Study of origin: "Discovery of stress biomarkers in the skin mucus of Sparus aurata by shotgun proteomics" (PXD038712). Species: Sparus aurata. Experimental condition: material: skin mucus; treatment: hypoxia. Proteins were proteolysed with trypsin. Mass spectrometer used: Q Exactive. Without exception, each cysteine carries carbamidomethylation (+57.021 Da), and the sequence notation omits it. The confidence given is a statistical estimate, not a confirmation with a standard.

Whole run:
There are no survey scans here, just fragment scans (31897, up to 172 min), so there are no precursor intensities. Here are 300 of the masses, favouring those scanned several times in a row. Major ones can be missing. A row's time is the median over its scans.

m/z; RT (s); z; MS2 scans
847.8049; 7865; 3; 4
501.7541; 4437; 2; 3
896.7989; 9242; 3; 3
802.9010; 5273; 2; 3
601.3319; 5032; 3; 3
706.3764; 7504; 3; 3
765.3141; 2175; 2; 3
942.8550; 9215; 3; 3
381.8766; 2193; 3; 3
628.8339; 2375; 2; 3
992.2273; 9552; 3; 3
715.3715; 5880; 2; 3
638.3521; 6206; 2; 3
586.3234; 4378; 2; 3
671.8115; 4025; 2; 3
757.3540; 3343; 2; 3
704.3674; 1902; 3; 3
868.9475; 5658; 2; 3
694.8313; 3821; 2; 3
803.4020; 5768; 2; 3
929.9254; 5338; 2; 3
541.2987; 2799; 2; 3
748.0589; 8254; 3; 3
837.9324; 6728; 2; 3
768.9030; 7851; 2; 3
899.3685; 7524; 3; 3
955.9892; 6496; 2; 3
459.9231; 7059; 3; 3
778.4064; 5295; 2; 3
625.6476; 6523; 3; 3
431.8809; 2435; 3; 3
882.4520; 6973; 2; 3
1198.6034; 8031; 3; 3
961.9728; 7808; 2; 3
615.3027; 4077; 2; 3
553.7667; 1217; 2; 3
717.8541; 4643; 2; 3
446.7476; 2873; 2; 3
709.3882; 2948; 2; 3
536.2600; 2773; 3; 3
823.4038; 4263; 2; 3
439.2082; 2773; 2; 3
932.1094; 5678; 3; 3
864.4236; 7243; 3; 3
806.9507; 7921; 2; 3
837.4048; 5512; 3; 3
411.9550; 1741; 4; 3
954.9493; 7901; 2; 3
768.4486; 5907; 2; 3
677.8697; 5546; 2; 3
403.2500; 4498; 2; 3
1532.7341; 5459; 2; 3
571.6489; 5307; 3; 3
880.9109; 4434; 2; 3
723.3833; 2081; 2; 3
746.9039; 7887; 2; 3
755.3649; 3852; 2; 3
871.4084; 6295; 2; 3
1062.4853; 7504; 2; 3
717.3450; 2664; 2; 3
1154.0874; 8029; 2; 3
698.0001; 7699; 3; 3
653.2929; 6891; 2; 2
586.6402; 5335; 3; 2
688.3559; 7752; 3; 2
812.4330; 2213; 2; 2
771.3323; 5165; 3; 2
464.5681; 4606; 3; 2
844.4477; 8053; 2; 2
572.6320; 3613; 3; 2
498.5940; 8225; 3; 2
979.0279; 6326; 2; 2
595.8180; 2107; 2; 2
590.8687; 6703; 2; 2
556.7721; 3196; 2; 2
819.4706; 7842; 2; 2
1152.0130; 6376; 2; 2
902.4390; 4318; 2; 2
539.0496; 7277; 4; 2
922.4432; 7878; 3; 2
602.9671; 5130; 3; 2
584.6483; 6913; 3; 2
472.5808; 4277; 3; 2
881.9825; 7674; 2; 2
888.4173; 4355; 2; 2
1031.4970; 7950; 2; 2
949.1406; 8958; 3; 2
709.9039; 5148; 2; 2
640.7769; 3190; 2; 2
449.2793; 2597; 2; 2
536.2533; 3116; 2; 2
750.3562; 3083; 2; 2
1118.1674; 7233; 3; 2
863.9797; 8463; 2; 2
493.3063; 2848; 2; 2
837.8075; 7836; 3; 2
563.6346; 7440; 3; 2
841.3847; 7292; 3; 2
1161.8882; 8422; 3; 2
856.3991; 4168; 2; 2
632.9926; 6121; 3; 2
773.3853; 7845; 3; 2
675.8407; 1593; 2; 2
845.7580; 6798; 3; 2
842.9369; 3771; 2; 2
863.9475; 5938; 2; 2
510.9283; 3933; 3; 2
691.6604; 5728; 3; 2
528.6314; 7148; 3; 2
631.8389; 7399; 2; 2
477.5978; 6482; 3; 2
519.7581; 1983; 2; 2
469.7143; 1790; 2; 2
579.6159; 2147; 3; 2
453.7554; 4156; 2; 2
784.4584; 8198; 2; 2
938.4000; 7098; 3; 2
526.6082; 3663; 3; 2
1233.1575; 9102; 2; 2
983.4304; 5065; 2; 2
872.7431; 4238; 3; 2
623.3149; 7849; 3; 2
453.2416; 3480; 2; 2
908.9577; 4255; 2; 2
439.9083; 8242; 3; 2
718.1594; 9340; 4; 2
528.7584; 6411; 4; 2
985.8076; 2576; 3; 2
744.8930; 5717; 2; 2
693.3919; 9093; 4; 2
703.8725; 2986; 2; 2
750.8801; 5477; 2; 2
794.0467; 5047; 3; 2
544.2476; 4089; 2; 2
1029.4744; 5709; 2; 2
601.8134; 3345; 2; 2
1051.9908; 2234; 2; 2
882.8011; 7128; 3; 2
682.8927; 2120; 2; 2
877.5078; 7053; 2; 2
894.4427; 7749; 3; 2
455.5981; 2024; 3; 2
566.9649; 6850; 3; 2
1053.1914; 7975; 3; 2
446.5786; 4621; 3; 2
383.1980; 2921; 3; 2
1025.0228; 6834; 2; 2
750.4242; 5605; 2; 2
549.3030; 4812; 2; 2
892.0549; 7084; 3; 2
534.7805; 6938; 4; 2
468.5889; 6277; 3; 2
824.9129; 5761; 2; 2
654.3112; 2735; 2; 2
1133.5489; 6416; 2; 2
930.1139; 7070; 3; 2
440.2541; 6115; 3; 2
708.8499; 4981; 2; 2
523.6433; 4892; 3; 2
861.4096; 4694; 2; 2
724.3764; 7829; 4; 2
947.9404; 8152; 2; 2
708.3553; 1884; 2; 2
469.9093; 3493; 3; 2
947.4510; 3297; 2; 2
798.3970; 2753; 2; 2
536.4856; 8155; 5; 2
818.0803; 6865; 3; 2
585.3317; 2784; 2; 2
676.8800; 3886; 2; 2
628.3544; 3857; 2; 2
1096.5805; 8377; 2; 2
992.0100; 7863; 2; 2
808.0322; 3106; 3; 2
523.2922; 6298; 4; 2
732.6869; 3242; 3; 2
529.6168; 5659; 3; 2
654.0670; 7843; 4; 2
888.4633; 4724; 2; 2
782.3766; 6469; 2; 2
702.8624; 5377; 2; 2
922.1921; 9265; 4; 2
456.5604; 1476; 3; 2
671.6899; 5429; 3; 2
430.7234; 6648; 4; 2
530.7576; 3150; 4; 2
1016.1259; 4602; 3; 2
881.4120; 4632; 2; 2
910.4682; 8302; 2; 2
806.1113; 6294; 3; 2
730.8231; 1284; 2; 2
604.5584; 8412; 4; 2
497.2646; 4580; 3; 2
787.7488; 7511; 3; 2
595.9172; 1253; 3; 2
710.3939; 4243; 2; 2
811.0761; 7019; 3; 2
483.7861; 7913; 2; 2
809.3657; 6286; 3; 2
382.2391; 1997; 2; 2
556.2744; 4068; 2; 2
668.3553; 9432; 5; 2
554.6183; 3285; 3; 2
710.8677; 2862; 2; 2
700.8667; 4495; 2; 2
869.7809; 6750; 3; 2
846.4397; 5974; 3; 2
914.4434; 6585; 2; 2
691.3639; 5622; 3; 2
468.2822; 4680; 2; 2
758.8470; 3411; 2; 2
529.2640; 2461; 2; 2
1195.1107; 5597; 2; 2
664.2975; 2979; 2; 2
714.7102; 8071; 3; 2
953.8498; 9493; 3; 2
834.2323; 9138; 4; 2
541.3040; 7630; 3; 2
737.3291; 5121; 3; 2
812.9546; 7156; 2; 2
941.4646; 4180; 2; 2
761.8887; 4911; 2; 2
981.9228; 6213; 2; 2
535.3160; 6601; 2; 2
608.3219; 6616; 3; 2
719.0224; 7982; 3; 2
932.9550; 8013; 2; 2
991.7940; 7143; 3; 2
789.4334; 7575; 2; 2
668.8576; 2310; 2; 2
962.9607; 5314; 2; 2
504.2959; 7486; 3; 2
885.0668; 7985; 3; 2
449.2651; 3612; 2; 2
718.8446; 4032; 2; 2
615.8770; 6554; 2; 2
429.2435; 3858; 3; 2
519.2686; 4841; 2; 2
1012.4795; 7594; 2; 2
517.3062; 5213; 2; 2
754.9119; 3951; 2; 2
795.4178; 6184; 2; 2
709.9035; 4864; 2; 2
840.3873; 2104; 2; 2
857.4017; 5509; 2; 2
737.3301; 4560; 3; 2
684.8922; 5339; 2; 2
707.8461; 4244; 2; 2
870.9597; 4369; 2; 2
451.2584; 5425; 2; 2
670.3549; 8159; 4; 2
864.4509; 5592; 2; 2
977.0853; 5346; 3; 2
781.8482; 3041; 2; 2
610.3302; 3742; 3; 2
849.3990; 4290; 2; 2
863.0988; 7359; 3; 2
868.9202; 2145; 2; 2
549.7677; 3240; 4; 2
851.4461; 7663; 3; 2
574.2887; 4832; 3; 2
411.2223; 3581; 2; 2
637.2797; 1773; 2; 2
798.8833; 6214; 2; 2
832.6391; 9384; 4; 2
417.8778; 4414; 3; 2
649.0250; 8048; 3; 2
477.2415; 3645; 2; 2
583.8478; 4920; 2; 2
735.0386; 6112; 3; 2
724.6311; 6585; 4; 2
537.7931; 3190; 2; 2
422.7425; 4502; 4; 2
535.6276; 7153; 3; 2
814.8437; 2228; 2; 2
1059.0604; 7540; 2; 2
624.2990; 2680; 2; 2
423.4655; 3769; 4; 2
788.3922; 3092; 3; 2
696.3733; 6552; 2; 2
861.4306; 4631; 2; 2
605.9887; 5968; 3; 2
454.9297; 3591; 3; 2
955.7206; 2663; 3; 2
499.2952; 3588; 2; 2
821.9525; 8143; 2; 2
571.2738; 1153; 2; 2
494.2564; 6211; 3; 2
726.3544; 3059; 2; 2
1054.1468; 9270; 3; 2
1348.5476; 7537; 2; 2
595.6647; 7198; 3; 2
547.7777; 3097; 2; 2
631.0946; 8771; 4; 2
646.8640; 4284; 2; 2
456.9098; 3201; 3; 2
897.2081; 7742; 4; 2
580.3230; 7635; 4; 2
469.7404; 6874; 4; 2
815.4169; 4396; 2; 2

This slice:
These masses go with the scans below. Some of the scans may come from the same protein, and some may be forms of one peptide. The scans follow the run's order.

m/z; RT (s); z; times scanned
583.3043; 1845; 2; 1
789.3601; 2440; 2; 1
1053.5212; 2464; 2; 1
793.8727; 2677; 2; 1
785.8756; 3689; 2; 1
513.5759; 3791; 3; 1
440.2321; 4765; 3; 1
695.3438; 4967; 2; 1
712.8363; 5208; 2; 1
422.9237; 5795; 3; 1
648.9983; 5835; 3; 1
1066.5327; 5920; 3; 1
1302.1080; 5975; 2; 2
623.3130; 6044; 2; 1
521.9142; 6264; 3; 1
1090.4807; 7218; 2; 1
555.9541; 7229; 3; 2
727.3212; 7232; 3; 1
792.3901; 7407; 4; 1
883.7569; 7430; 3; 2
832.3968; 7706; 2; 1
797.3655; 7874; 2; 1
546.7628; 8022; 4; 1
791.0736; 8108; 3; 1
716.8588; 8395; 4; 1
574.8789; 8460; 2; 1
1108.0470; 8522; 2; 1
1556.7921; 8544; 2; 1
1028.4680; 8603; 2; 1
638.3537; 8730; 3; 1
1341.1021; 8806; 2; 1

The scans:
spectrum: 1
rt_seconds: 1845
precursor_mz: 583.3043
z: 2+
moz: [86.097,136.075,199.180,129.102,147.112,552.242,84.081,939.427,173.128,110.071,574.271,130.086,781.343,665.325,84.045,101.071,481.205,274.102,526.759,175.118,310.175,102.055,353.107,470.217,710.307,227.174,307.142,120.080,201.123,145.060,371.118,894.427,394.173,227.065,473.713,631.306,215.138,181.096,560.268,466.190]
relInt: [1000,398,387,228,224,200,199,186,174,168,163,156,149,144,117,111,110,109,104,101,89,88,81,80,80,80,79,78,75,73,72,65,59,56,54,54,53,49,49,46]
Explained peaks:
* 84.081 = immonium K-17
* 86.097 = immonium L/I
* 110.071 = immonium H
* 129.102 = y1-18
* 130.086 = y1-17
* 136.075 = immonium Y
* 147.112 = y1
* 199.180 = a2
* 227.174 = b2
* 310.175 = y2
* 470.217 = y8^2+
* 526.759 = y9^2+
* 560.268 = y4
* 631.306 = y5
* 939.427 = y8
Best hit: IIGNHASYYK
Assignment confidence: almost certain, 99%
Other contenders: n/a
From: 26S proteasome non-ATPase regulatory subunit 13 (PSMD13, A0A671WLZ0)

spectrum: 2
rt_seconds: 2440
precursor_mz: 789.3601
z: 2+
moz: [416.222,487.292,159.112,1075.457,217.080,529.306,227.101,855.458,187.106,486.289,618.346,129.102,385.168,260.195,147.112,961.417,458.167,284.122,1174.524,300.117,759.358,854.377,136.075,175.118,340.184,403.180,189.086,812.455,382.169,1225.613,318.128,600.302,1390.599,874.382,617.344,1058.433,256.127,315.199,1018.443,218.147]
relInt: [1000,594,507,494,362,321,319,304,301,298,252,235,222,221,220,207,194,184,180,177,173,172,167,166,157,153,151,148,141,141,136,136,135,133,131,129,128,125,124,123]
Explained peaks:
* 159.112 = a2
* 175.118 = y1
* 187.106 = b2
* 189.086 = internal SE-28
* 217.080 = internal SE
* 256.127 = b3-18
* 385.168 = b4-18
* 403.180 = b4
* 416.222 = y4
* 529.306 = y5
* 759.358 = y7
* 874.382 = y8
* 961.417 = y9
* 1058.433 = y10-17
* 1075.457 = y10
* 1174.524 = y11
* 1390.599 = y13
Best hit: SVSEVNSDDDIPGSR at M+1
Assignment confidence: highly likely, 90%
Other contenders: n/a

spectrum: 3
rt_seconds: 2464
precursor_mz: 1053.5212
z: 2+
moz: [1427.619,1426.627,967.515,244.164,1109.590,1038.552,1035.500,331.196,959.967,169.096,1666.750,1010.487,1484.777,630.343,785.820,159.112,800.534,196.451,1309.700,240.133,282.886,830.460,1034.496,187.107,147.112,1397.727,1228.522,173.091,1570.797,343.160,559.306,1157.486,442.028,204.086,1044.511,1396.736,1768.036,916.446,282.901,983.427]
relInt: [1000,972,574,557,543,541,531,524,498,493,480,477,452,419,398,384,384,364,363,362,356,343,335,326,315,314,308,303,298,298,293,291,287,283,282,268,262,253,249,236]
Explained peaks: no assignments
Best hit: none found

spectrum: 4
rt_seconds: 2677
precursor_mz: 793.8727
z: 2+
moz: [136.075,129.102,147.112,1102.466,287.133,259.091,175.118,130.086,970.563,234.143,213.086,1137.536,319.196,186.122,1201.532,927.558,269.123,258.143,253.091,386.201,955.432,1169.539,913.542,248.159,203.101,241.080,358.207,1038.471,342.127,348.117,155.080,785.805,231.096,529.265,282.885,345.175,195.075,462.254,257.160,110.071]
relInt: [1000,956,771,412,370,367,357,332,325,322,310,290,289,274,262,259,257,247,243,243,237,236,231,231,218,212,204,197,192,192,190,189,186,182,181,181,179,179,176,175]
Explained peaks:
* 129.102 = y1-18
* 130.086 = y1-17
* 136.075 = immonium Y
* 147.112 = y1
* 155.080 = b2-18
* 234.143 = y2
* 269.123 = b3-18
* 287.133 = b3
* 345.175 = y3-18
* 358.207 = a4
* 386.201 = b4
* 462.254 = y4
* 955.432 = y8
* 1038.471 = y9-64
* 1102.466 = y9
* 1137.536 = y10-64
* 1201.532 = y10
Best hit: ATNVVM(+15.99)NYSEVESK
Assignment confidence: almost certain, 99%
Other contenders: n/a
From: Clathrin interactor 1a (clint1a, A0A671Z374)

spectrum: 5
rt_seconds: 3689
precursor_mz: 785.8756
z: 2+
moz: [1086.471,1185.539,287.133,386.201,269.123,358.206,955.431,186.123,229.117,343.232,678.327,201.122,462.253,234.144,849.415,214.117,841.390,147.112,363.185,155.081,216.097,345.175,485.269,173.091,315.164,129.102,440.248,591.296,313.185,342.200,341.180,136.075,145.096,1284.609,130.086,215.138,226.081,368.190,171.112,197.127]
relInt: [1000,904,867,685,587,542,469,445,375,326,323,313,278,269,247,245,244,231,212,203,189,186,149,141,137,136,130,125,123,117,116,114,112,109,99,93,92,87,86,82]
Compared with scan 4, the neutral mass is about 15.99 Da lighter. Recurring here: that scan's b3, b4, y1, y2, y4 and y8. Moved by the same mass: scan 4's y9 to 1086.471, y10 to 1185.539.
Explained peaks:
* 129.102 = y1-18
* 130.086 = y1-17
* 136.075 = immonium Y
* 145.096 = a2
* 147.112 = y1
* 155.081 = b2-18
* 173.091 = b2
* 186.123 = internal NV-28
* 201.122 = internal EV-28
* 214.117 = internal NV
* 216.097 = internal TN
* 229.117 = internal EV
* 234.144 = y2
* 269.123 = b3-18
* 287.133 = b3
* 313.185 = internal NVV
* 315.164 = internal TNV
* 345.175 = y3-18
* 358.206 = a4
* 363.185 = y3
* 368.190 = b4-18
* 386.201 = b4
* 462.253 = y4
* 485.269 = b5
* 591.296 = y5
* 678.327 = y6
* 841.390 = y7
* 955.431 = y8
* 1086.471 = y9
* 1185.539 = y10
* 1284.609 = y11
Best hit: ATNVVMNYSEVESK
Assignment confidence: almost certain, 99%
Other contenders: n/a
From: Clathrin interactor 1a (clint1a, A0A671Z374)

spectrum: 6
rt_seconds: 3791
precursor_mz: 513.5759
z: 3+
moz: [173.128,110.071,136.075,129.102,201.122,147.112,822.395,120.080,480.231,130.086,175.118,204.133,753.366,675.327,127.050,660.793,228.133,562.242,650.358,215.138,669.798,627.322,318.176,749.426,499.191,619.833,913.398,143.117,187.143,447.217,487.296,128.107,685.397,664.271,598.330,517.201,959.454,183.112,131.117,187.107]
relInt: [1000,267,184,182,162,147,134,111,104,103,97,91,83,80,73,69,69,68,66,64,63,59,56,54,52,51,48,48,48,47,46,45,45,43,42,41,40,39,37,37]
Explained peaks:
* 110.071 = immonium H
* 120.080 = immonium F
* 129.102 = y1-18
* 130.086 = y1-17
* 136.075 = immonium Y
* 147.112 = y1
* 173.128 = a2
* 183.112 = b2-18
* 187.107 = y2-17
* 201.122 = b2
* 204.133 = y2
* 318.176 = y3
* 447.217 = y4
* 480.231 = y8^2+
* 517.201 = internal ESYH
* 562.242 = y5
* 660.793 = y11-18^2+
* 669.798 = y11^2+
* 675.327 = y6
* 822.395 = y7
* 959.454 = y8
Best hit: SLESYHFIDENGK
Assignment confidence: almost certain, 99%
Other contenders: n/a
From: Clathrin interactor 1a (clint1a, A0A671Z374)

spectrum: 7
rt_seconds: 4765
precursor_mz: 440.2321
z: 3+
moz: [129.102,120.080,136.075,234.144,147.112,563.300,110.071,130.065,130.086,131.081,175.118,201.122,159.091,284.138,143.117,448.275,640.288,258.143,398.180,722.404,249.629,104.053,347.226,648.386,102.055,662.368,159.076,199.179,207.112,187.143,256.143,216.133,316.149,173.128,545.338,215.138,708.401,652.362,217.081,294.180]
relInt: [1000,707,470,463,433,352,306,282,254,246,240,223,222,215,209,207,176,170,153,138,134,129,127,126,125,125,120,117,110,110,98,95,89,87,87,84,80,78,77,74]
Explained peaks:
* 104.053 = immonium M
* 129.102 = y1-18
* 130.086 = y1-17
* 147.112 = y1
* 159.091 = immonium W
* 216.133 = y2-18
* 234.144 = y2
* 316.149 = internal VDT
* 347.226 = y3
* 398.180 = internal PWN
* 448.275 = y4
* 563.300 = y5
* 640.288 = b5-17
* 662.368 = y6
Best hit: KMPWNVDTLSK
Assignment confidence: almost certain, 99%
Other contenders: n/a
From: Hsp90 co-chaperone Cdc37 (CDC37, A0A671V4U5)

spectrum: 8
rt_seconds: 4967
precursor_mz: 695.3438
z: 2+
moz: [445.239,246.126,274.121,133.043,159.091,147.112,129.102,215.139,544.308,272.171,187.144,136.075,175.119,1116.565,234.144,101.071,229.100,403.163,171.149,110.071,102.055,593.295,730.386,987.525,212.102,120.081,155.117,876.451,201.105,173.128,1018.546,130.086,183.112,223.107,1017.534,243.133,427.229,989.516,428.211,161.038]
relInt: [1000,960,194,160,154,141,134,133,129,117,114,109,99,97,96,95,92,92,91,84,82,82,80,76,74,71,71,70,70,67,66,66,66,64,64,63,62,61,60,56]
Explained peaks:
* 102.055 = immonium E
* 129.102 = y1-18
* 130.086 = y1-17
* 133.043 = a1
* 147.112 = y1
* 159.091 = immonium W
* 212.102 = internal PN
* 215.139 = internal IE-28
* 234.144 = y2
* 243.133 = internal IE
* 246.126 = a2
* 274.121 = b2
* 403.163 = b3
* 427.229 = y4-18
* 428.211 = y4-17
* 445.239 = y4
* 544.308 = y5
* 730.386 = y6
* 987.525 = y9
* 1116.565 = y10
Best hit: CIESGLWVPNSK
Assignment confidence: almost certain, 99%
Other contenders: n/a
From: Hsp90 co-chaperone Cdc37 (CDC37, A0A671V4U5)

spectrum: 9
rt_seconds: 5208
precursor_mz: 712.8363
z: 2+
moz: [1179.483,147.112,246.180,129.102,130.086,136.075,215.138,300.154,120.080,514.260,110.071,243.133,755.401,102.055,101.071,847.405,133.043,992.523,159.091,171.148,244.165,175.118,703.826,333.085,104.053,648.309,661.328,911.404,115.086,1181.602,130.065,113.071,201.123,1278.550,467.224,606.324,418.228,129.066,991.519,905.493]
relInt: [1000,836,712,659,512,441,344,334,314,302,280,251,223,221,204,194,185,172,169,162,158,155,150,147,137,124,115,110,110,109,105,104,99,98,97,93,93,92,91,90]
Explained peaks:
* 102.055 = a1
* 120.080 = immonium F
* 129.102 = y1-18
* 130.086 = y1-17
* 133.043 = immonium C(cam)
* 147.112 = y1
* 159.091 = immonium W
* 246.180 = y2
* 333.085 = internal CGD
* 418.228 = y4
* 514.260 = b4
* 648.309 = y10^2+
* 661.328 = b5
* 703.826 = parent-18^2+
* 847.405 = b6
* 911.404 = y7
* 1179.483 = b9
* 1278.550 = b10
Best hit: ERLDFWCGDVK
Assignment confidence: almost certain, 98%
Other contenders: n/a
From: 26S proteasome non-ATPase regulatory subunit 13 (PSMD13, A0A671WLZ0)

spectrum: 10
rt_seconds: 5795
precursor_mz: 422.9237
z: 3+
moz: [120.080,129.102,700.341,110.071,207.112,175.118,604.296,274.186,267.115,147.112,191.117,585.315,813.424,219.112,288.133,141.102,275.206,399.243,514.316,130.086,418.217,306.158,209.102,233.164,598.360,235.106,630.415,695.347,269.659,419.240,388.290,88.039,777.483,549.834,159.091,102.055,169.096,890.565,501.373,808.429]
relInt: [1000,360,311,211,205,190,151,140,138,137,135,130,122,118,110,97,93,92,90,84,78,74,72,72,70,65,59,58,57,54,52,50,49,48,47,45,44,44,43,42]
Explained peaks:
* 102.055 = immonium E
* 110.071 = immonium H
* 120.080 = immonium F
* 129.102 = y1-18
* 130.086 = y1-17
* 141.102 = a2
* 147.112 = y1
* 169.096 = b2
* 209.102 = internal AH
* 275.206 = y2
* 388.290 = y3
* 399.243 = y10^3+
* 419.240 = internal PAHL
* 501.373 = y4
* 514.316 = y8^2+
* 549.834 = y9^2+
* 598.360 = y10^2+
* 630.415 = y5
* 695.347 = internal PAHLFE
* 777.483 = y6
* 890.565 = y7
Best hit: APAHLFEIIKK
Assignment confidence: almost certain, 99%
Other contenders: n/a
From: calpain-2 (LOC115597148, A0A671YQ70)

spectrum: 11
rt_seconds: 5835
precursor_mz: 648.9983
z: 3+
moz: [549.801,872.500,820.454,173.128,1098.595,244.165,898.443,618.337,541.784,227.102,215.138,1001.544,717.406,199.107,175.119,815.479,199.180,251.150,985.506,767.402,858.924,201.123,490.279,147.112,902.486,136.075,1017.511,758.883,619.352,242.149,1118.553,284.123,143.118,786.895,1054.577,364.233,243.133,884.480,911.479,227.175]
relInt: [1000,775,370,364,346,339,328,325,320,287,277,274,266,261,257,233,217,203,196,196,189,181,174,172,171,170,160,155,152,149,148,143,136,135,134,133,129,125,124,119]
Explained peaks:
* 175.119 = y1
* 242.149 = b2
* 490.279 = y4
* 618.337 = y5
* 717.406 = y6
* 902.486 = y8
* 1017.511 = y9
* 1118.553 = y10
Best hit: IQAANSELTDGQVQAMLR
Assignment confidence: highly likely, 90%
Other contenders: n/a
From: acetyl-CoA carboxylase (ACACA, A0A671USZ3)

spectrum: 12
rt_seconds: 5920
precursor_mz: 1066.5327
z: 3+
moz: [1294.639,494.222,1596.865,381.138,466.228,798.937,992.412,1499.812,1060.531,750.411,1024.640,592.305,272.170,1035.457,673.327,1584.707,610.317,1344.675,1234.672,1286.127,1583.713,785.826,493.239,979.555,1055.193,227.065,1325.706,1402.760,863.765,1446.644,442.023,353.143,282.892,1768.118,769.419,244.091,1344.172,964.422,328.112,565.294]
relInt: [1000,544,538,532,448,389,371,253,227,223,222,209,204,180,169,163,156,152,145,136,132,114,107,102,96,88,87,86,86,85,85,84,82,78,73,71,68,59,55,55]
Explained peaks:
* 244.091 = internal EN
* 272.170 = y2
* 381.138 = b4-17
* 493.239 = b5-18
* 494.222 = b5-17
* 592.305 = b6-18
* 610.317 = b6
* 750.411 = y15^2+
* 769.419 = y7
* 798.937 = y16^2+
* 979.555 = y9
* 1060.531 = parent-18^3+
* 1234.672 = y12
* 1286.127 = y26-17^2+
* 1294.639 = y26^2+
* 1344.172 = y27^2+
* 1344.675 = y27^2+ M+1
* 1402.760 = y14
* 1446.644 = b15-18
* 1499.812 = y15
* 1583.713 = b16-18
* 1584.707 = b16-17
* 1596.865 = y16
Best hit: QPDGLVPGSAAENNNHPPPAPSAPLPSLAEPR
Assignment confidence: highly likely, 90%
Other contenders: n/a
From: Septin 9a (SEPTIN9, A0A671XAH9)

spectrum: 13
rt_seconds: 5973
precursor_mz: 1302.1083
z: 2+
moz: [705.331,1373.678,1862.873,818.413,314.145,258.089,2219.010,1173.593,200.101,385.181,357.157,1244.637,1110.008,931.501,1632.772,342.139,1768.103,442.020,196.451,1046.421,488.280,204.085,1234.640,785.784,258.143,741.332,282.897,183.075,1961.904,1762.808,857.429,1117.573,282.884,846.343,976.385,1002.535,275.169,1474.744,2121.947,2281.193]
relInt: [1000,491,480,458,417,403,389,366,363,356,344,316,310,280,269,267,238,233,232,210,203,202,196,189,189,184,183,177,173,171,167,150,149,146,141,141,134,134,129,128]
Explained peaks:
* 183.075 = b2-17
* 200.101 = b2
* 258.089 = internal PC
* 258.143 = y2-17
* 275.169 = y2
* 314.145 = b3
* 357.157 = internal PCV
* 385.181 = b4
* 488.280 = y4
* 705.331 = y6
* 741.332 = b7
* 818.413 = y7
* 931.501 = y8
* 1002.535 = y9
* 1110.008 = y20^2+
* 1173.593 = y11
* 1244.637 = y12
* 1373.678 = y13
* 1632.772 = y15
* 1862.873 = y17
* 2121.947 = y19
* 2219.010 = y20
Best hit: AQNAPCVTECVEAGNALLGCNVQK
Assignment confidence: almost certain, 99%
Other contenders: n/a
From: a variant or close relative of von Willebrand factor A domain-containing protein 5A-like (LOC115566878, A0A671W736)

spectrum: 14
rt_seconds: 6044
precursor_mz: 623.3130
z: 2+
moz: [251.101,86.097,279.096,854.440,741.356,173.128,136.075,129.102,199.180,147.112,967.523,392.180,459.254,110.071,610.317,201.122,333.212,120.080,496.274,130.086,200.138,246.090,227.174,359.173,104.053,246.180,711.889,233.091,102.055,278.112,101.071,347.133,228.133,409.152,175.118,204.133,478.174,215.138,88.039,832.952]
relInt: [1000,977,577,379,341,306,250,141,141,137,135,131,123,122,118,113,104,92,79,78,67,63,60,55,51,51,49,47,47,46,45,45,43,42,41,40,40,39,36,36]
Explained peaks:
* 86.097 = immonium L/I
* 88.039 = a1
* 104.053 = immonium M
* 129.102 = y1-18
* 130.086 = y1-17
* 136.075 = immonium Y
* 147.112 = y1
* 199.180 = internal II-28
* 227.174 = internal II
* 246.090 = internal MN
* 246.180 = y2
* 251.101 = a2
* 278.112 = internal NY
* 279.096 = b2
* 333.212 = y3
* 359.173 = internal IMN
* 392.180 = b3
* 409.152 = internal MNY
* 496.274 = y4
* 610.317 = y5
* 741.356 = y6
* 854.440 = y7
* 967.523 = y8
Best hit: DYIIMNYSVK
Assignment confidence: almost certain, 99%
Other contenders: n/a
From: START domain-containing protein 10 (STARD10, A0A671VT45)

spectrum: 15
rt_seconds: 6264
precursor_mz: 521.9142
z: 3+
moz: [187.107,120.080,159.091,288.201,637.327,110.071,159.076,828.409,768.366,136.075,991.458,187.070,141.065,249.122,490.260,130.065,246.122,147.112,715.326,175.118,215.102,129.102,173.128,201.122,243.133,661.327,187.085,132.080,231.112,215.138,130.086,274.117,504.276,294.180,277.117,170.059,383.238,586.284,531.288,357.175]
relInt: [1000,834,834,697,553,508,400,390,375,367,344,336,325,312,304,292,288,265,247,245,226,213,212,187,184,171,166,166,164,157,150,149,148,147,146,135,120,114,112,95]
Explained peaks:
* 110.071 = immonium H
* 129.102 = y1-18
* 130.086 = y1-17
* 136.075 = immonium Y
* 147.112 = y1
* 159.076 = a2
* 159.091 = immonium W
* 187.070 = b2
* 383.238 = y3
* 661.327 = y5
* 991.458 = y8
Best hit: GELSWGSWYDHVK
Assignment confidence: highly likely, 90%
Other contenders: n/a
From: Sulfotransferase (SULT1C4, A0A671YMK0)

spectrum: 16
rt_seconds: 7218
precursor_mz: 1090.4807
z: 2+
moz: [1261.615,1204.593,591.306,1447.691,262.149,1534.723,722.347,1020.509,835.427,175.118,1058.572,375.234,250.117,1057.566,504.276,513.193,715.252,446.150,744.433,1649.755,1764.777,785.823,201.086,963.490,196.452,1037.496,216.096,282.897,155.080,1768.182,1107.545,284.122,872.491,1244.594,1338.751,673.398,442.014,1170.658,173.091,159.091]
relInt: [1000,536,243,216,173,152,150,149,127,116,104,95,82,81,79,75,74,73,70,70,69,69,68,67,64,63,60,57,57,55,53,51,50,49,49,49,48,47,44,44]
Explained peaks:
* 155.080 = internal GP
* 159.091 = immonium W
* 173.091 = a2
* 175.118 = y1
* 201.086 = b2
* 216.096 = internal TN
* 262.149 = y2
* 284.122 = b3-18
* 375.234 = y3
* 446.150 = internal TNDD
* 504.276 = y4
* 513.193 = b5-18
* 591.306 = y5
* 715.252 = b7-18
* 722.347 = y6
* 835.427 = y7
* 963.490 = y8
* 1020.509 = y9
* 1107.545 = y10
* 1204.593 = y11
* 1244.594 = y12-17
* 1261.615 = y12
* 1447.691 = y13
* 1534.723 = y14
* 1649.755 = y15
* 1764.777 = y16
Best hit: EATNDDSWGPSGQLMSEISR
Assignment confidence: almost certain, 99%
Other contenders: n/a
From: Clathrin interactor 1a (clint1a, A0A671Z374)

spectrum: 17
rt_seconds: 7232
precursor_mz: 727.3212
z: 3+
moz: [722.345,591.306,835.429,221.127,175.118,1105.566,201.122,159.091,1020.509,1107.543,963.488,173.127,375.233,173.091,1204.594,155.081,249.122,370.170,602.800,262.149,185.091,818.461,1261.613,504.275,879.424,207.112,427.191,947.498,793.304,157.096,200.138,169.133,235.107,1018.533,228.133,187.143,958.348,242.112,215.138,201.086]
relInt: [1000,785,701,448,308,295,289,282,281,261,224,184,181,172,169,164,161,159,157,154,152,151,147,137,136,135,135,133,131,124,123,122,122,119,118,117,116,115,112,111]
Same neutral mass as scan 16, in a different charge state and at about the same time. Shared peaks include scan 16's y5, y6, y7, y8, y9, y10, y11 and y12.
Explained peaks:
* 155.081 = internal GP
* 157.096 = internal PS-28
* 159.091 = immonium W
* 173.091 = a2
* 173.127 = internal IS-28
* 175.118 = y1
* 185.091 = internal PS
* 201.086 = b2
* 201.122 = internal IS
* 242.112 = internal GPS
* 262.149 = y2
* 370.170 = internal PSGQ
* 375.233 = y3
* 504.275 = y4
* 591.306 = y5
* 602.800 = y11^2+
* 722.345 = y6
* 835.429 = y7
* 958.348 = b9-18
* 963.488 = y8
* 1020.509 = y9
* 1107.543 = y10
* 1204.594 = y11
* 1261.613 = y12
Best hit: EATNDDSWGPSGQLMSEISR
Assignment confidence: almost certain, 99%
Other contenders: n/a
From: Clathrin interactor 1a (clint1a, A0A671Z374)
Apparently also in the isolation window: FSISAEAALDSTLK, charge 2, m/z 726.88; its peaks: b2 235.107, y8 818.461, y9 947.498, y10 1018.533, y11 1105.566

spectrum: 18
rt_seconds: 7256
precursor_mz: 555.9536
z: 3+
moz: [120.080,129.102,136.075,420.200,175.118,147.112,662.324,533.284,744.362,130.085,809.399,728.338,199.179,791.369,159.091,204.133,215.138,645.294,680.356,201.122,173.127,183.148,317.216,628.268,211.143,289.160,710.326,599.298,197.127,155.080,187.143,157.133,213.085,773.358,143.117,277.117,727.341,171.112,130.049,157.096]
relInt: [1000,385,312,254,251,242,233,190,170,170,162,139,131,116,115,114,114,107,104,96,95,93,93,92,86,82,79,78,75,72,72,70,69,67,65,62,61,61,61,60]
Explained peaks:
* 120.080 = immonium F
* 129.102 = y1-18
* 130.085 = y1-17
* 143.117 = internal IG-28
* 147.112 = y1
* 159.091 = immonium W
* 171.112 = internal IG
* 204.133 = y2
* 317.216 = y3
* 628.268 = b5-17
* 645.294 = b5
* 680.356 = y6
* 727.341 = b6-17
* 744.362 = b6
* 809.399 = y7
Best hit: KWDTNVIETFDIGK
Assignment confidence: almost certain, 99%
Other contenders: n/a
From: START domain-containing protein 10 (STARD10, A0A671VT45)
Apparently also in the isolation window: TPLSEAEFEEIMNR, charge 3, m/z 555.93; its peaks: y1 175.118, y2 289.160, y3 420.200, y4 533.284, b6 599.298, y5 662.324, b7 728.338, y6 791.369

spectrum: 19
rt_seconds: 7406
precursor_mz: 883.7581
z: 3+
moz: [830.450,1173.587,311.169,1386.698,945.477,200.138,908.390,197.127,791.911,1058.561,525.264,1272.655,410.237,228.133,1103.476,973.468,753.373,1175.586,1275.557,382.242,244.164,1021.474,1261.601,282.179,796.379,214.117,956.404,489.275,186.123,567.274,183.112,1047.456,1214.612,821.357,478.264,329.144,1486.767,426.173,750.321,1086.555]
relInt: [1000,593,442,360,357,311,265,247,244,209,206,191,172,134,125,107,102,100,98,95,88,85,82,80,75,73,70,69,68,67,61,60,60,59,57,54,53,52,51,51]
Explained peaks:
* 200.138 = a2
* 228.133 = b2
* 750.321 = y7
* 821.357 = y8
* 908.390 = y9
* 1021.474 = y10
Best hit: NIADDYIHVSATLNTISADDSTANK
Assignment confidence: about even, 60%
Other contenders: something unlisted [about even, 40%]
From: Sorting nexin (SNX5, A0A671YVH5), if the peptide is right

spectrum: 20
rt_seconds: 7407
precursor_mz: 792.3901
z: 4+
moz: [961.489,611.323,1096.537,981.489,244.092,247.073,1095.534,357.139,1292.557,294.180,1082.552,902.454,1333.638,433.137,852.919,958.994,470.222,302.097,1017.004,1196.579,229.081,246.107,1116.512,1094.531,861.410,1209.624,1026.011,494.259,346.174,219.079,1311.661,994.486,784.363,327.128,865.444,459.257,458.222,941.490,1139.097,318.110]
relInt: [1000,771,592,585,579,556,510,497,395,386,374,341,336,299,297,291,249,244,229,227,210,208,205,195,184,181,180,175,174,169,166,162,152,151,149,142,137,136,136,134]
Explained peaks:
* 219.079 = a2
* 247.073 = b2
* 302.097 = internal DAD
* 318.110 = b3
* 433.137 = b4
* 611.323 = y5
* 961.489 = y16^2+
* 981.489 = y8
* 1017.004 = y17-18^2+
* 1026.011 = y17^2+
* 1082.552 = y18^2+
* 1116.512 = b11
* 1139.097 = y19^2+
* 1196.579 = y10
* 1333.638 = y11
Best hit: MDADLGGTEILEPLQHIHSQPCIPNQPR
Assignment confidence: highly likely, 90%
Other contenders: n/a
From: von Willebrand factor A domain-containing protein 5A-like (LOC115566878, A0A671W736)

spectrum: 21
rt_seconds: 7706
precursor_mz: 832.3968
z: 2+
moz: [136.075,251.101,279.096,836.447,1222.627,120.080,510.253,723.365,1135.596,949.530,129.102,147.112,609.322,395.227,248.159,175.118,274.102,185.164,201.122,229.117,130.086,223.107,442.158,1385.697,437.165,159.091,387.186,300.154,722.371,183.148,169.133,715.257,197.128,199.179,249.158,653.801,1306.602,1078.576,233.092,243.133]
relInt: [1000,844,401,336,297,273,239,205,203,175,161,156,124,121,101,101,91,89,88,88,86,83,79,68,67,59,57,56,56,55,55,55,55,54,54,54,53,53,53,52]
Explained peaks: no assignments
Best hit: no peptide assigned

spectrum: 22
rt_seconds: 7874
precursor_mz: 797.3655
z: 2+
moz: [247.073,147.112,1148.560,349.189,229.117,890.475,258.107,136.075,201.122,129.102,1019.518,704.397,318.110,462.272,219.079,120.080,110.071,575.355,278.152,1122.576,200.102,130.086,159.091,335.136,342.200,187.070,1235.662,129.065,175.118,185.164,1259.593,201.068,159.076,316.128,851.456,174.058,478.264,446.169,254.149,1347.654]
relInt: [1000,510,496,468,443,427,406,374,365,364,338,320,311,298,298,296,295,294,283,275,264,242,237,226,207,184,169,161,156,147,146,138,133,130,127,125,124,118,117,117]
Explained peaks:
* 129.102 = y1-18
* 130.086 = y1-17
* 147.112 = y1
* 159.076 = internal DA-28
* 159.091 = immonium W
* 187.070 = internal DA
* 200.102 = internal AQ
* 219.079 = a2
* 247.073 = b2
* 278.152 = y2
* 316.128 = internal EW
* 318.110 = b3
* 349.189 = y3
* 446.169 = b4
* 462.272 = y4
* 575.355 = y5
* 704.397 = y6
* 890.475 = y7
* 1019.518 = y8
* 1148.560 = y9
* 1259.593 = y10-17
* 1347.654 = y11
Best hit: MDAQEEWELLAMK
Assignment confidence: almost certain, 99%
Other contenders: n/a
From: a variant or close relative of von Willebrand factor A domain-containing protein 5A-like (LOC115566878, A0A671W736)
Apparently also in the isolation window: AGEVLGDVFEVSTIR, charge 2, m/z 796.42; its peaks: b2 129.065, y1 175.118, b3 258.107, y7 851.456, y10 1122.576, y11 1235.662

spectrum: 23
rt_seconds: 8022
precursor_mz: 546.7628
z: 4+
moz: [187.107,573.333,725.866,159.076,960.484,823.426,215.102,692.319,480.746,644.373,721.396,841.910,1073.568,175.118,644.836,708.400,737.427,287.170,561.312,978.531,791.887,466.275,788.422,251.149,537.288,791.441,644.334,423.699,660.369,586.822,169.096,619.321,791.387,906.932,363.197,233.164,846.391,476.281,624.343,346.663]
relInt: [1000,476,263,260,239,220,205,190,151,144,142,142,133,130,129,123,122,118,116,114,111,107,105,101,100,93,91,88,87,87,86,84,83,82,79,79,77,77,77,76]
Explained peaks:
* 159.076 = internal SA
* 187.107 = a2
* 215.102 = b2
* 251.149 = internal LH
* 466.275 = y3
* 480.746 = y7^2+
* 537.288 = y8^2+
* 586.822 = y9^2+
* 644.334 = y10^2+
* 644.836 = y10^2+ M+1
* 708.400 = y5
* 725.866 = y11^2+
* 791.387 = y12^2+
* 791.887 = y12^2+ M+1
* 823.426 = y6
* 841.910 = y13^2+
* 960.484 = y7
* 1073.568 = y8
Best hit: DVSAETMYDVLHDIEYRK
Assignment confidence: almost certain, 99%
Other contenders: n/a
From: START domain-containing protein 10 (STARD10, A0A671VT45)

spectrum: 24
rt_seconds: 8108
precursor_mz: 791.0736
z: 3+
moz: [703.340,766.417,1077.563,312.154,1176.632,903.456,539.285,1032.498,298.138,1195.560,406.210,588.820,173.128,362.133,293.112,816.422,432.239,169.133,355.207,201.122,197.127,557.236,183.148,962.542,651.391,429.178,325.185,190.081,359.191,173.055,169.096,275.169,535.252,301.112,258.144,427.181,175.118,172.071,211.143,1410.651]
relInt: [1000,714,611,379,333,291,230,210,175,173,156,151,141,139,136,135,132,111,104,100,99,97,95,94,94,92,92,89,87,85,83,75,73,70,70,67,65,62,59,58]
Explained peaks:
* 169.096 = internal PA
* 169.133 = internal PV-28
* 173.128 = internal SL-28
* 183.148 = internal LP-28
* 197.127 = internal PV
* 201.122 = internal SL
* 211.143 = internal LP
* 258.144 = y2-17
* 275.169 = y2
* 293.112 = internal YE
* 298.138 = internal PAE
* 312.154 = internal DPV
* 325.185 = internal LGPG
* 406.210 = y3
* 427.181 = internal DPVD
* 429.178 = internal PAEM
* 432.239 = b9^2+
* 535.252 = y4
* 539.285 = b11^2+
* 557.236 = internal PAEMQ
* 588.820 = b12^2+
* 651.391 = b7
* 703.340 = y6
* 766.417 = b8
* 816.422 = y7
* 903.456 = y8
* 962.542 = b10
* 1032.498 = y9
* 1077.563 = b11
* 1176.632 = b12
* 1195.560 = y10
Best hit: RLGPGGLDPVDVYESLPAEMQK
Assignment confidence: almost certain, 99%
Other contenders: n/a
From: Hsp90 co-chaperone Cdc37 (CDC37, A0A671V4U5)

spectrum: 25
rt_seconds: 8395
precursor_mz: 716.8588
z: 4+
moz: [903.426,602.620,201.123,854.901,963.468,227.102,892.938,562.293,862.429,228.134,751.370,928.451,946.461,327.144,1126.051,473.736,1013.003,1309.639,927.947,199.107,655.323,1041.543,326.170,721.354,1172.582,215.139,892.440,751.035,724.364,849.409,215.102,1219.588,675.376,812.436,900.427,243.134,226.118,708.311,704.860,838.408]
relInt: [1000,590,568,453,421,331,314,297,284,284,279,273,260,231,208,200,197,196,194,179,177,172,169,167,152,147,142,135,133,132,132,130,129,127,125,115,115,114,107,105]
Explained peaks:
* 199.107 = internal PE-28
* 201.123 = b2
* 227.102 = internal PE
* 228.134 = internal VQ
* 326.170 = internal PEV
* 562.293 = y5
* 655.323 = y11^2+
* 675.376 = y6
* 704.860 = y12^2+
* 751.035 = y20^3+
* 751.370 = y20^3+ M+1
* 812.436 = y7
* 862.429 = y15^2+
* 903.426 = b17-17^2+
* 927.947 = y16^2+
* 928.451 = y16^2+ M+1
* 963.468 = y17^2+
* 1013.003 = y18^2+
* 1041.543 = y9
* 1126.051 = y20^2+
* 1172.582 = y10
* 1309.639 = y11
Best hit: SLVQANPEVAMDSIVHMTQHISATQR at M+1
Assignment confidence: more likely than not, 70%
Other contenders: SLVQAN(+0.98)PEVAMDSIVHMTQHISATQR [less likely, 25%]; SLVQ(+0.98)ANPEVAMDSIVHMTQHISATQR [less likely, 5%]
From: acetyl-CoA carboxylase (ACACA, A0A671USZ3)

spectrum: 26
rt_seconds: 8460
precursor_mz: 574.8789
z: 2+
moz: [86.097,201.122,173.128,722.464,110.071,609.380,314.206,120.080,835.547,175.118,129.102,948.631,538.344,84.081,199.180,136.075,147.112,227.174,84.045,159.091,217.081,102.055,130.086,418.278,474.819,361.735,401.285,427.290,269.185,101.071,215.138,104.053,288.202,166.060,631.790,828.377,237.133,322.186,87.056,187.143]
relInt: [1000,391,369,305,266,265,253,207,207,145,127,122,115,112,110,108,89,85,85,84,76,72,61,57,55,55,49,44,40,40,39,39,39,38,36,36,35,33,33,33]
Explained peaks:
* 86.097 = immonium L/I
* 110.071 = immonium H
* 173.128 = a2
* 175.118 = y1
* 199.180 = internal LL-28
* 201.122 = b2
* 227.174 = internal LL
* 288.202 = y2
* 314.206 = b3
* 322.186 = internal LAH
* 361.735 = y6^2+
* 401.285 = y3
* 418.278 = y7^2+
* 427.290 = b4
* 474.819 = y8^2+
* 538.344 = y4
* 609.380 = y5
* 722.464 = y6
* 835.547 = y7
* 948.631 = y8
Best hit: SLLLLAHLIR
Assignment confidence: almost certain, 99%
Other contenders: n/a
From: Clathrin interactor 1a (clint1a, A0A671Z374)

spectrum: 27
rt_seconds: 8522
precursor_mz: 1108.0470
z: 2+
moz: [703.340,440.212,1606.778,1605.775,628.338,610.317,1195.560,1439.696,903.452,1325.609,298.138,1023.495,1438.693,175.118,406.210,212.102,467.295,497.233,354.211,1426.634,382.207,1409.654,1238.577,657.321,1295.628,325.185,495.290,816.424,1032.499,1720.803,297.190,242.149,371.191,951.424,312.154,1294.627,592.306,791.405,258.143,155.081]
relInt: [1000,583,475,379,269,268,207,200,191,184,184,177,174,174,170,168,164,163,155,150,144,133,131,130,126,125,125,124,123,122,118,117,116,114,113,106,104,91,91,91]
Compared with scan 24, this peptide measures about 156.12 Da lighter. Shared peaks include that scan's y3, y6, y7, y8, y9 and y10.
Explained peaks:
* 155.081 = internal GP
* 212.102 = internal GPG
* 258.143 = y2-17
* 297.190 = a4
* 298.138 = internal PAE
* 312.154 = internal DPV
* 325.185 = b4
* 354.211 = a5
* 382.207 = b5
* 406.210 = y3
* 440.212 = internal PGGLD
* 467.295 = a6
* 495.290 = b6
* 592.306 = b7-18
* 610.317 = b7
* 703.340 = y6
* 816.424 = y7
* 903.452 = y8
* 1032.499 = y9
* 1195.560 = y10
* 1294.627 = y11
* 1295.628 = y11 M+1
* 1409.654 = y12
* 1605.775 = y14
* 1606.778 = y14 M+1
* 1720.803 = y15
Best hit: LGPGGLDPVDVYESLPAEMQK
Assignment confidence: almost certain, 99%
Other contenders: n/a
From: Hsp90 co-chaperone Cdc37 (CDC37, A0A671V4U5)

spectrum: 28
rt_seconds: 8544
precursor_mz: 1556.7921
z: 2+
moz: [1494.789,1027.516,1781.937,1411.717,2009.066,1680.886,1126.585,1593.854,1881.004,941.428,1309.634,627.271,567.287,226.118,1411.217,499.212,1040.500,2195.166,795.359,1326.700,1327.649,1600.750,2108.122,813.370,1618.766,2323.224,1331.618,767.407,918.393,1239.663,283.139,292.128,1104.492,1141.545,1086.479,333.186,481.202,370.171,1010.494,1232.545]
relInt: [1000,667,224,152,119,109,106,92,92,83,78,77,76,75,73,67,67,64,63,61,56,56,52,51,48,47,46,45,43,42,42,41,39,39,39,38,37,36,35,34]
Explained peaks:
* 226.118 = internal QP
* 283.139 = internal PQG
* 292.128 = b2
* 333.186 = y3
* 370.171 = internal PQGS
* 499.212 = internal PQGSE
* 567.287 = y5
* 767.407 = y7
* 918.393 = b9
* 1010.494 = y9-17
* 1027.516 = y9
* 1086.479 = b11-18
* 1104.492 = b11
* 1126.585 = y10
* 1232.545 = b12
* 1239.663 = y11
* 1326.700 = y12
* 1331.618 = b13
* 1411.217 = y28^2+
* 1411.717 = y28^2+ M+1
* 1494.789 = y14
* 1593.854 = y15
* 1600.750 = b16-18
* 1618.766 = b16
* 1680.886 = y16
* 1781.937 = y17
* 1881.004 = y18
* 2009.066 = y19
* 2108.122 = y20
* 2195.166 = y21
* 2323.224 = y23
Best hit: YQPQGSEGASVQVTSVPASLVPYSLSFSAR
Assignment confidence: highly likely, 90%
Other contenders: n/a
From: von Willebrand factor A domain-containing protein 5A-like (LOC115566878, A0A671W736)

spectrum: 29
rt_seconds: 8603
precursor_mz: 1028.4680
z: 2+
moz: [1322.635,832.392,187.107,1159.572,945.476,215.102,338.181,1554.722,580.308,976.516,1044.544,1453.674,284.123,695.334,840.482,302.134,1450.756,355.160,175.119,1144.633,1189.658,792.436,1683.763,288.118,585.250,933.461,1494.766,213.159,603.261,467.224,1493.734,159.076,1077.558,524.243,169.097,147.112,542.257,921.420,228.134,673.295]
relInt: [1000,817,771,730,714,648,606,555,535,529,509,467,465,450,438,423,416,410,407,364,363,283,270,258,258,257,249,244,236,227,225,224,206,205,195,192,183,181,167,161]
Compared with scan 23, the neutral mass is about 128.10 Da lighter. The peaks in common include that scan's b2. Shifted by that mass: that scan's y3 to 338.181 (y2 here), y5 to 580.308 (y4 here), y6 to 695.334 (y5 here), y7 to 832.392 (y6 here), y8 to 945.476 (y7 here).
Explained peaks:
* 159.076 = internal SA
* 175.119 = y1
* 187.107 = a2
* 213.159 = internal VL
* 215.102 = b2
* 284.123 = b3-18
* 288.118 = internal SAE
* 302.134 = b3
* 338.181 = y2
* 355.160 = b4-18
* 467.224 = y3
* 580.308 = y4
* 585.250 = b6-18
* 603.261 = b6
* 695.334 = y5
* 832.392 = y6
* 921.420 = y15^2+
* 945.476 = y7
* 1044.544 = y8
* 1159.572 = y9
* 1322.635 = y10
* 1453.674 = y11
* 1554.722 = y12
* 1683.763 = y13
Best hit: DVSAETMYDVLHDIEYR
Assignment confidence: almost certain, 99%
Other contenders: n/a
From: START domain-containing protein 10 (STARD10, A0A671VT45)

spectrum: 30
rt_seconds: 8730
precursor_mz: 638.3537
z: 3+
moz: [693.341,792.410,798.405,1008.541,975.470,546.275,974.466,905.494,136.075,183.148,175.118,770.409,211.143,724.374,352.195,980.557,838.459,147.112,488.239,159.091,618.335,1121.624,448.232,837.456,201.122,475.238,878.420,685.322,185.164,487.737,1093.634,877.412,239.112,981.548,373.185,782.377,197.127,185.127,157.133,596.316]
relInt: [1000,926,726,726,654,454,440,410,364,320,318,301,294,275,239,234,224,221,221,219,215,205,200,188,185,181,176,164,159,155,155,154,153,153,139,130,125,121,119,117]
Explained peaks:
* 159.091 = immonium W
* 175.118 = y1
* 183.148 = internal LP-28
* 201.122 = a2
* 211.143 = internal LP
* 448.232 = b8^2+
* 475.238 = y3
* 546.275 = y4
* 685.322 = b6
* 693.341 = y5
* 770.409 = a7
* 792.410 = y6
* 798.405 = b7
* 905.494 = y7
* 1008.541 = b9
* 1093.634 = a10
* 1121.624 = b10
Best hit: DLNREGLPLIVFANWR
Assignment confidence: almost certain, 99%
Other contenders: n/a
From: acetyl-CoA carboxylase (ACACA, A0A671USZ3)

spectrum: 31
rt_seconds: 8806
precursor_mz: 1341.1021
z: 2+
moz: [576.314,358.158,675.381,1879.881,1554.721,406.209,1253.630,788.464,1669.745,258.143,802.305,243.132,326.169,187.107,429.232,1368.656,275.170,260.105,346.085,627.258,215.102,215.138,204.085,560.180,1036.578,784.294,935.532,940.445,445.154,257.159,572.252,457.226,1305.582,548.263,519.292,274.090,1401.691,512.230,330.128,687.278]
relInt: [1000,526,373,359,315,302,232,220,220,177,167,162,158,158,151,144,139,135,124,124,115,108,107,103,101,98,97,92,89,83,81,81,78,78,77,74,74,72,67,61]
Explained peaks:
* 187.107 = internal DV-28
* 215.102 = internal DV
* 215.138 = a2
* 243.132 = b2
* 257.159 = y2-18
* 258.143 = y2-17
* 260.105 = internal MQ
* 275.170 = y2
* 326.169 = internal DPL
* 330.128 = internal DVD
* 346.085 = internal DDD
* 358.158 = b3
* 406.209 = y3
* 429.232 = a4
* 445.154 = internal DVDD
* 457.226 = b4
* 512.230 = internal PLDGE
* 519.292 = y4
* 572.252 = b5
* 576.314 = y5
* 627.258 = internal PLDGED
* 675.381 = y6
* 687.278 = b6
* 784.294 = b7-18
* 788.464 = y7
* 802.305 = b7
* 935.532 = y8
* 940.445 = y17^2+
* 1036.578 = y9
* 1253.630 = y11
* 1368.656 = y12
* 1554.721 = y14
* 1669.745 = y15
* 1879.881 = y17
Best hit: LEDVDDDPLDGEDGCTFLVGLMQK
Assignment confidence: almost certain, 99%
Other contenders: n/a
From: calpain-2 (LOC115597148, A0A671YQ70)

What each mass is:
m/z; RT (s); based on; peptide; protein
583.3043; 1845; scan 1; IIGNHASYYK; PSMD13
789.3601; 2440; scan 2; SVSEVNSDDDIPGSR at M+1; -
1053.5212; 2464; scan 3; no label; -
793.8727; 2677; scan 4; ATNVVM(+15.99)NYSEVESK; clint1a
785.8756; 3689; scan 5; ATNVVMNYSEVESK; clint1a
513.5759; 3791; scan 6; SLESYHFIDENGK; clint1a
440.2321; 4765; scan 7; KMPWNVDTLSK; CDC37
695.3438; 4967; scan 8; CIESGLWVPNSK; CDC37
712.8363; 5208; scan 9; ERLDFWCGDVK; PSMD13
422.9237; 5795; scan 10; APAHLFEIIKK; calpain-2 (A0A671YQ70)
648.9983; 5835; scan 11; IQAANSELTDGQVQAMLR; ACACA
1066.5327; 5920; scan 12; QPDGLVPGSAAENNNHPPPAPSAPLPSLAEPR; SEPTIN9
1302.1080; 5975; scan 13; AQNAPCVTECVEAGNALLGCNVQK; a variant or close relative of von Willebrand factor A domain-containing protein 5A-like (A0A671W736)
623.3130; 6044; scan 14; DYIIMNYSVK; STARD10
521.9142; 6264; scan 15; GELSWGSWYDHVK; SULT1C4
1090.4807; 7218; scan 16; EATNDDSWGPSGQLMSEISR; clint1a
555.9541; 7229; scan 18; KWDTNVIETFDIGK; STARD10
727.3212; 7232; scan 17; EATNDDSWGPSGQLMSEISR; clint1a
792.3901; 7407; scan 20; MDADLGGTEILEPLQHIHSQPCIPNQPR; von Willebrand factor A domain-containing protein 5A-like (A0A671W736)
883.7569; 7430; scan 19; NIADDYIHVSATLNTISADDSTANK (uncertain); SNX5, if the peptide is right
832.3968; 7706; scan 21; no label; -
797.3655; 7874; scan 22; MDAQEEWELLAMK; a variant or close relative of von Willebrand factor A domain-containing protein 5A-like (A0A671W736)
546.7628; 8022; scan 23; DVSAETMYDVLHDIEYRK; STARD10
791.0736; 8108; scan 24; RLGPGGLDPVDVYESLPAEMQK; CDC37
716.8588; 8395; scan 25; SLVQANPEVAMDSIVHMTQHISATQR at M+1 (uncertain); ACACA
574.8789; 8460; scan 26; SLLLLAHLIR; clint1a
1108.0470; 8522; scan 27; LGPGGLDPVDVYESLPAEMQK; CDC37
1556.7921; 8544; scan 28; YQPQGSEGASVQVTSVPASLVPYSLSFSAR; von Willebrand factor A domain-containing protein 5A-like (A0A671W736)
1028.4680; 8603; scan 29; DVSAETMYDVLHDIEYR; STARD10
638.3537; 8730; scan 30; DLNREGLPLIVFANWR; ACACA
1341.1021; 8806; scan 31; LEDVDDDPLDGEDGCTFLVGLMQK; calpain-2 (A0A671YQ70)

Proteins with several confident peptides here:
- Scans 1 and 9: 2 peptides of 26S proteasome non-ATPase regulatory subunit 13 (PSMD13, A0A671WLZ0). These scans cover residues 183-192 and 369-379 of its 394 residues.
- Scans 4, 5, 6, 16, 17 and 26: 4 peptides of Clathrin interactor 1a (clint1a, A0A671Z374). These scans cover residues 14-27, 30-49, 82-91 and 110-122 of its 618 residues.
- Scans 7, 8, 24 and 27: 4 peptides of Hsp90 co-chaperone Cdc37 (CDC37, A0A671V4U5). These scans cover residues 116-126, 290-311 and 340-351 of its 377 residues.
- Scans 10 and 31: 2 peptides of calpain-2 (LOC115597148, A0A671YQ70). These scans cover residues 220-230 and 391-414 of its 705 residues.
- Scans 11, 25 and 30: 3 peptides of acetyl-CoA carboxylase (ACACA, A0A671USZ3). These scans cover residues 2009-2024, 2209-2226 and 2283-2308 of its 2324 residues.
- Scans 13, 20, 22 and 28: 4 peptides of von Willebrand factor A domain-containing protein 5A-like (LOC115566878, A0A671W736) or of its close relatives.
- Scans 14, 18, 23 and 29: 4 peptides of START domain-containing protein 10 (STARD10, A0A671VT45). These scans cover residues 125-156 and 191-200 of its 328 residues.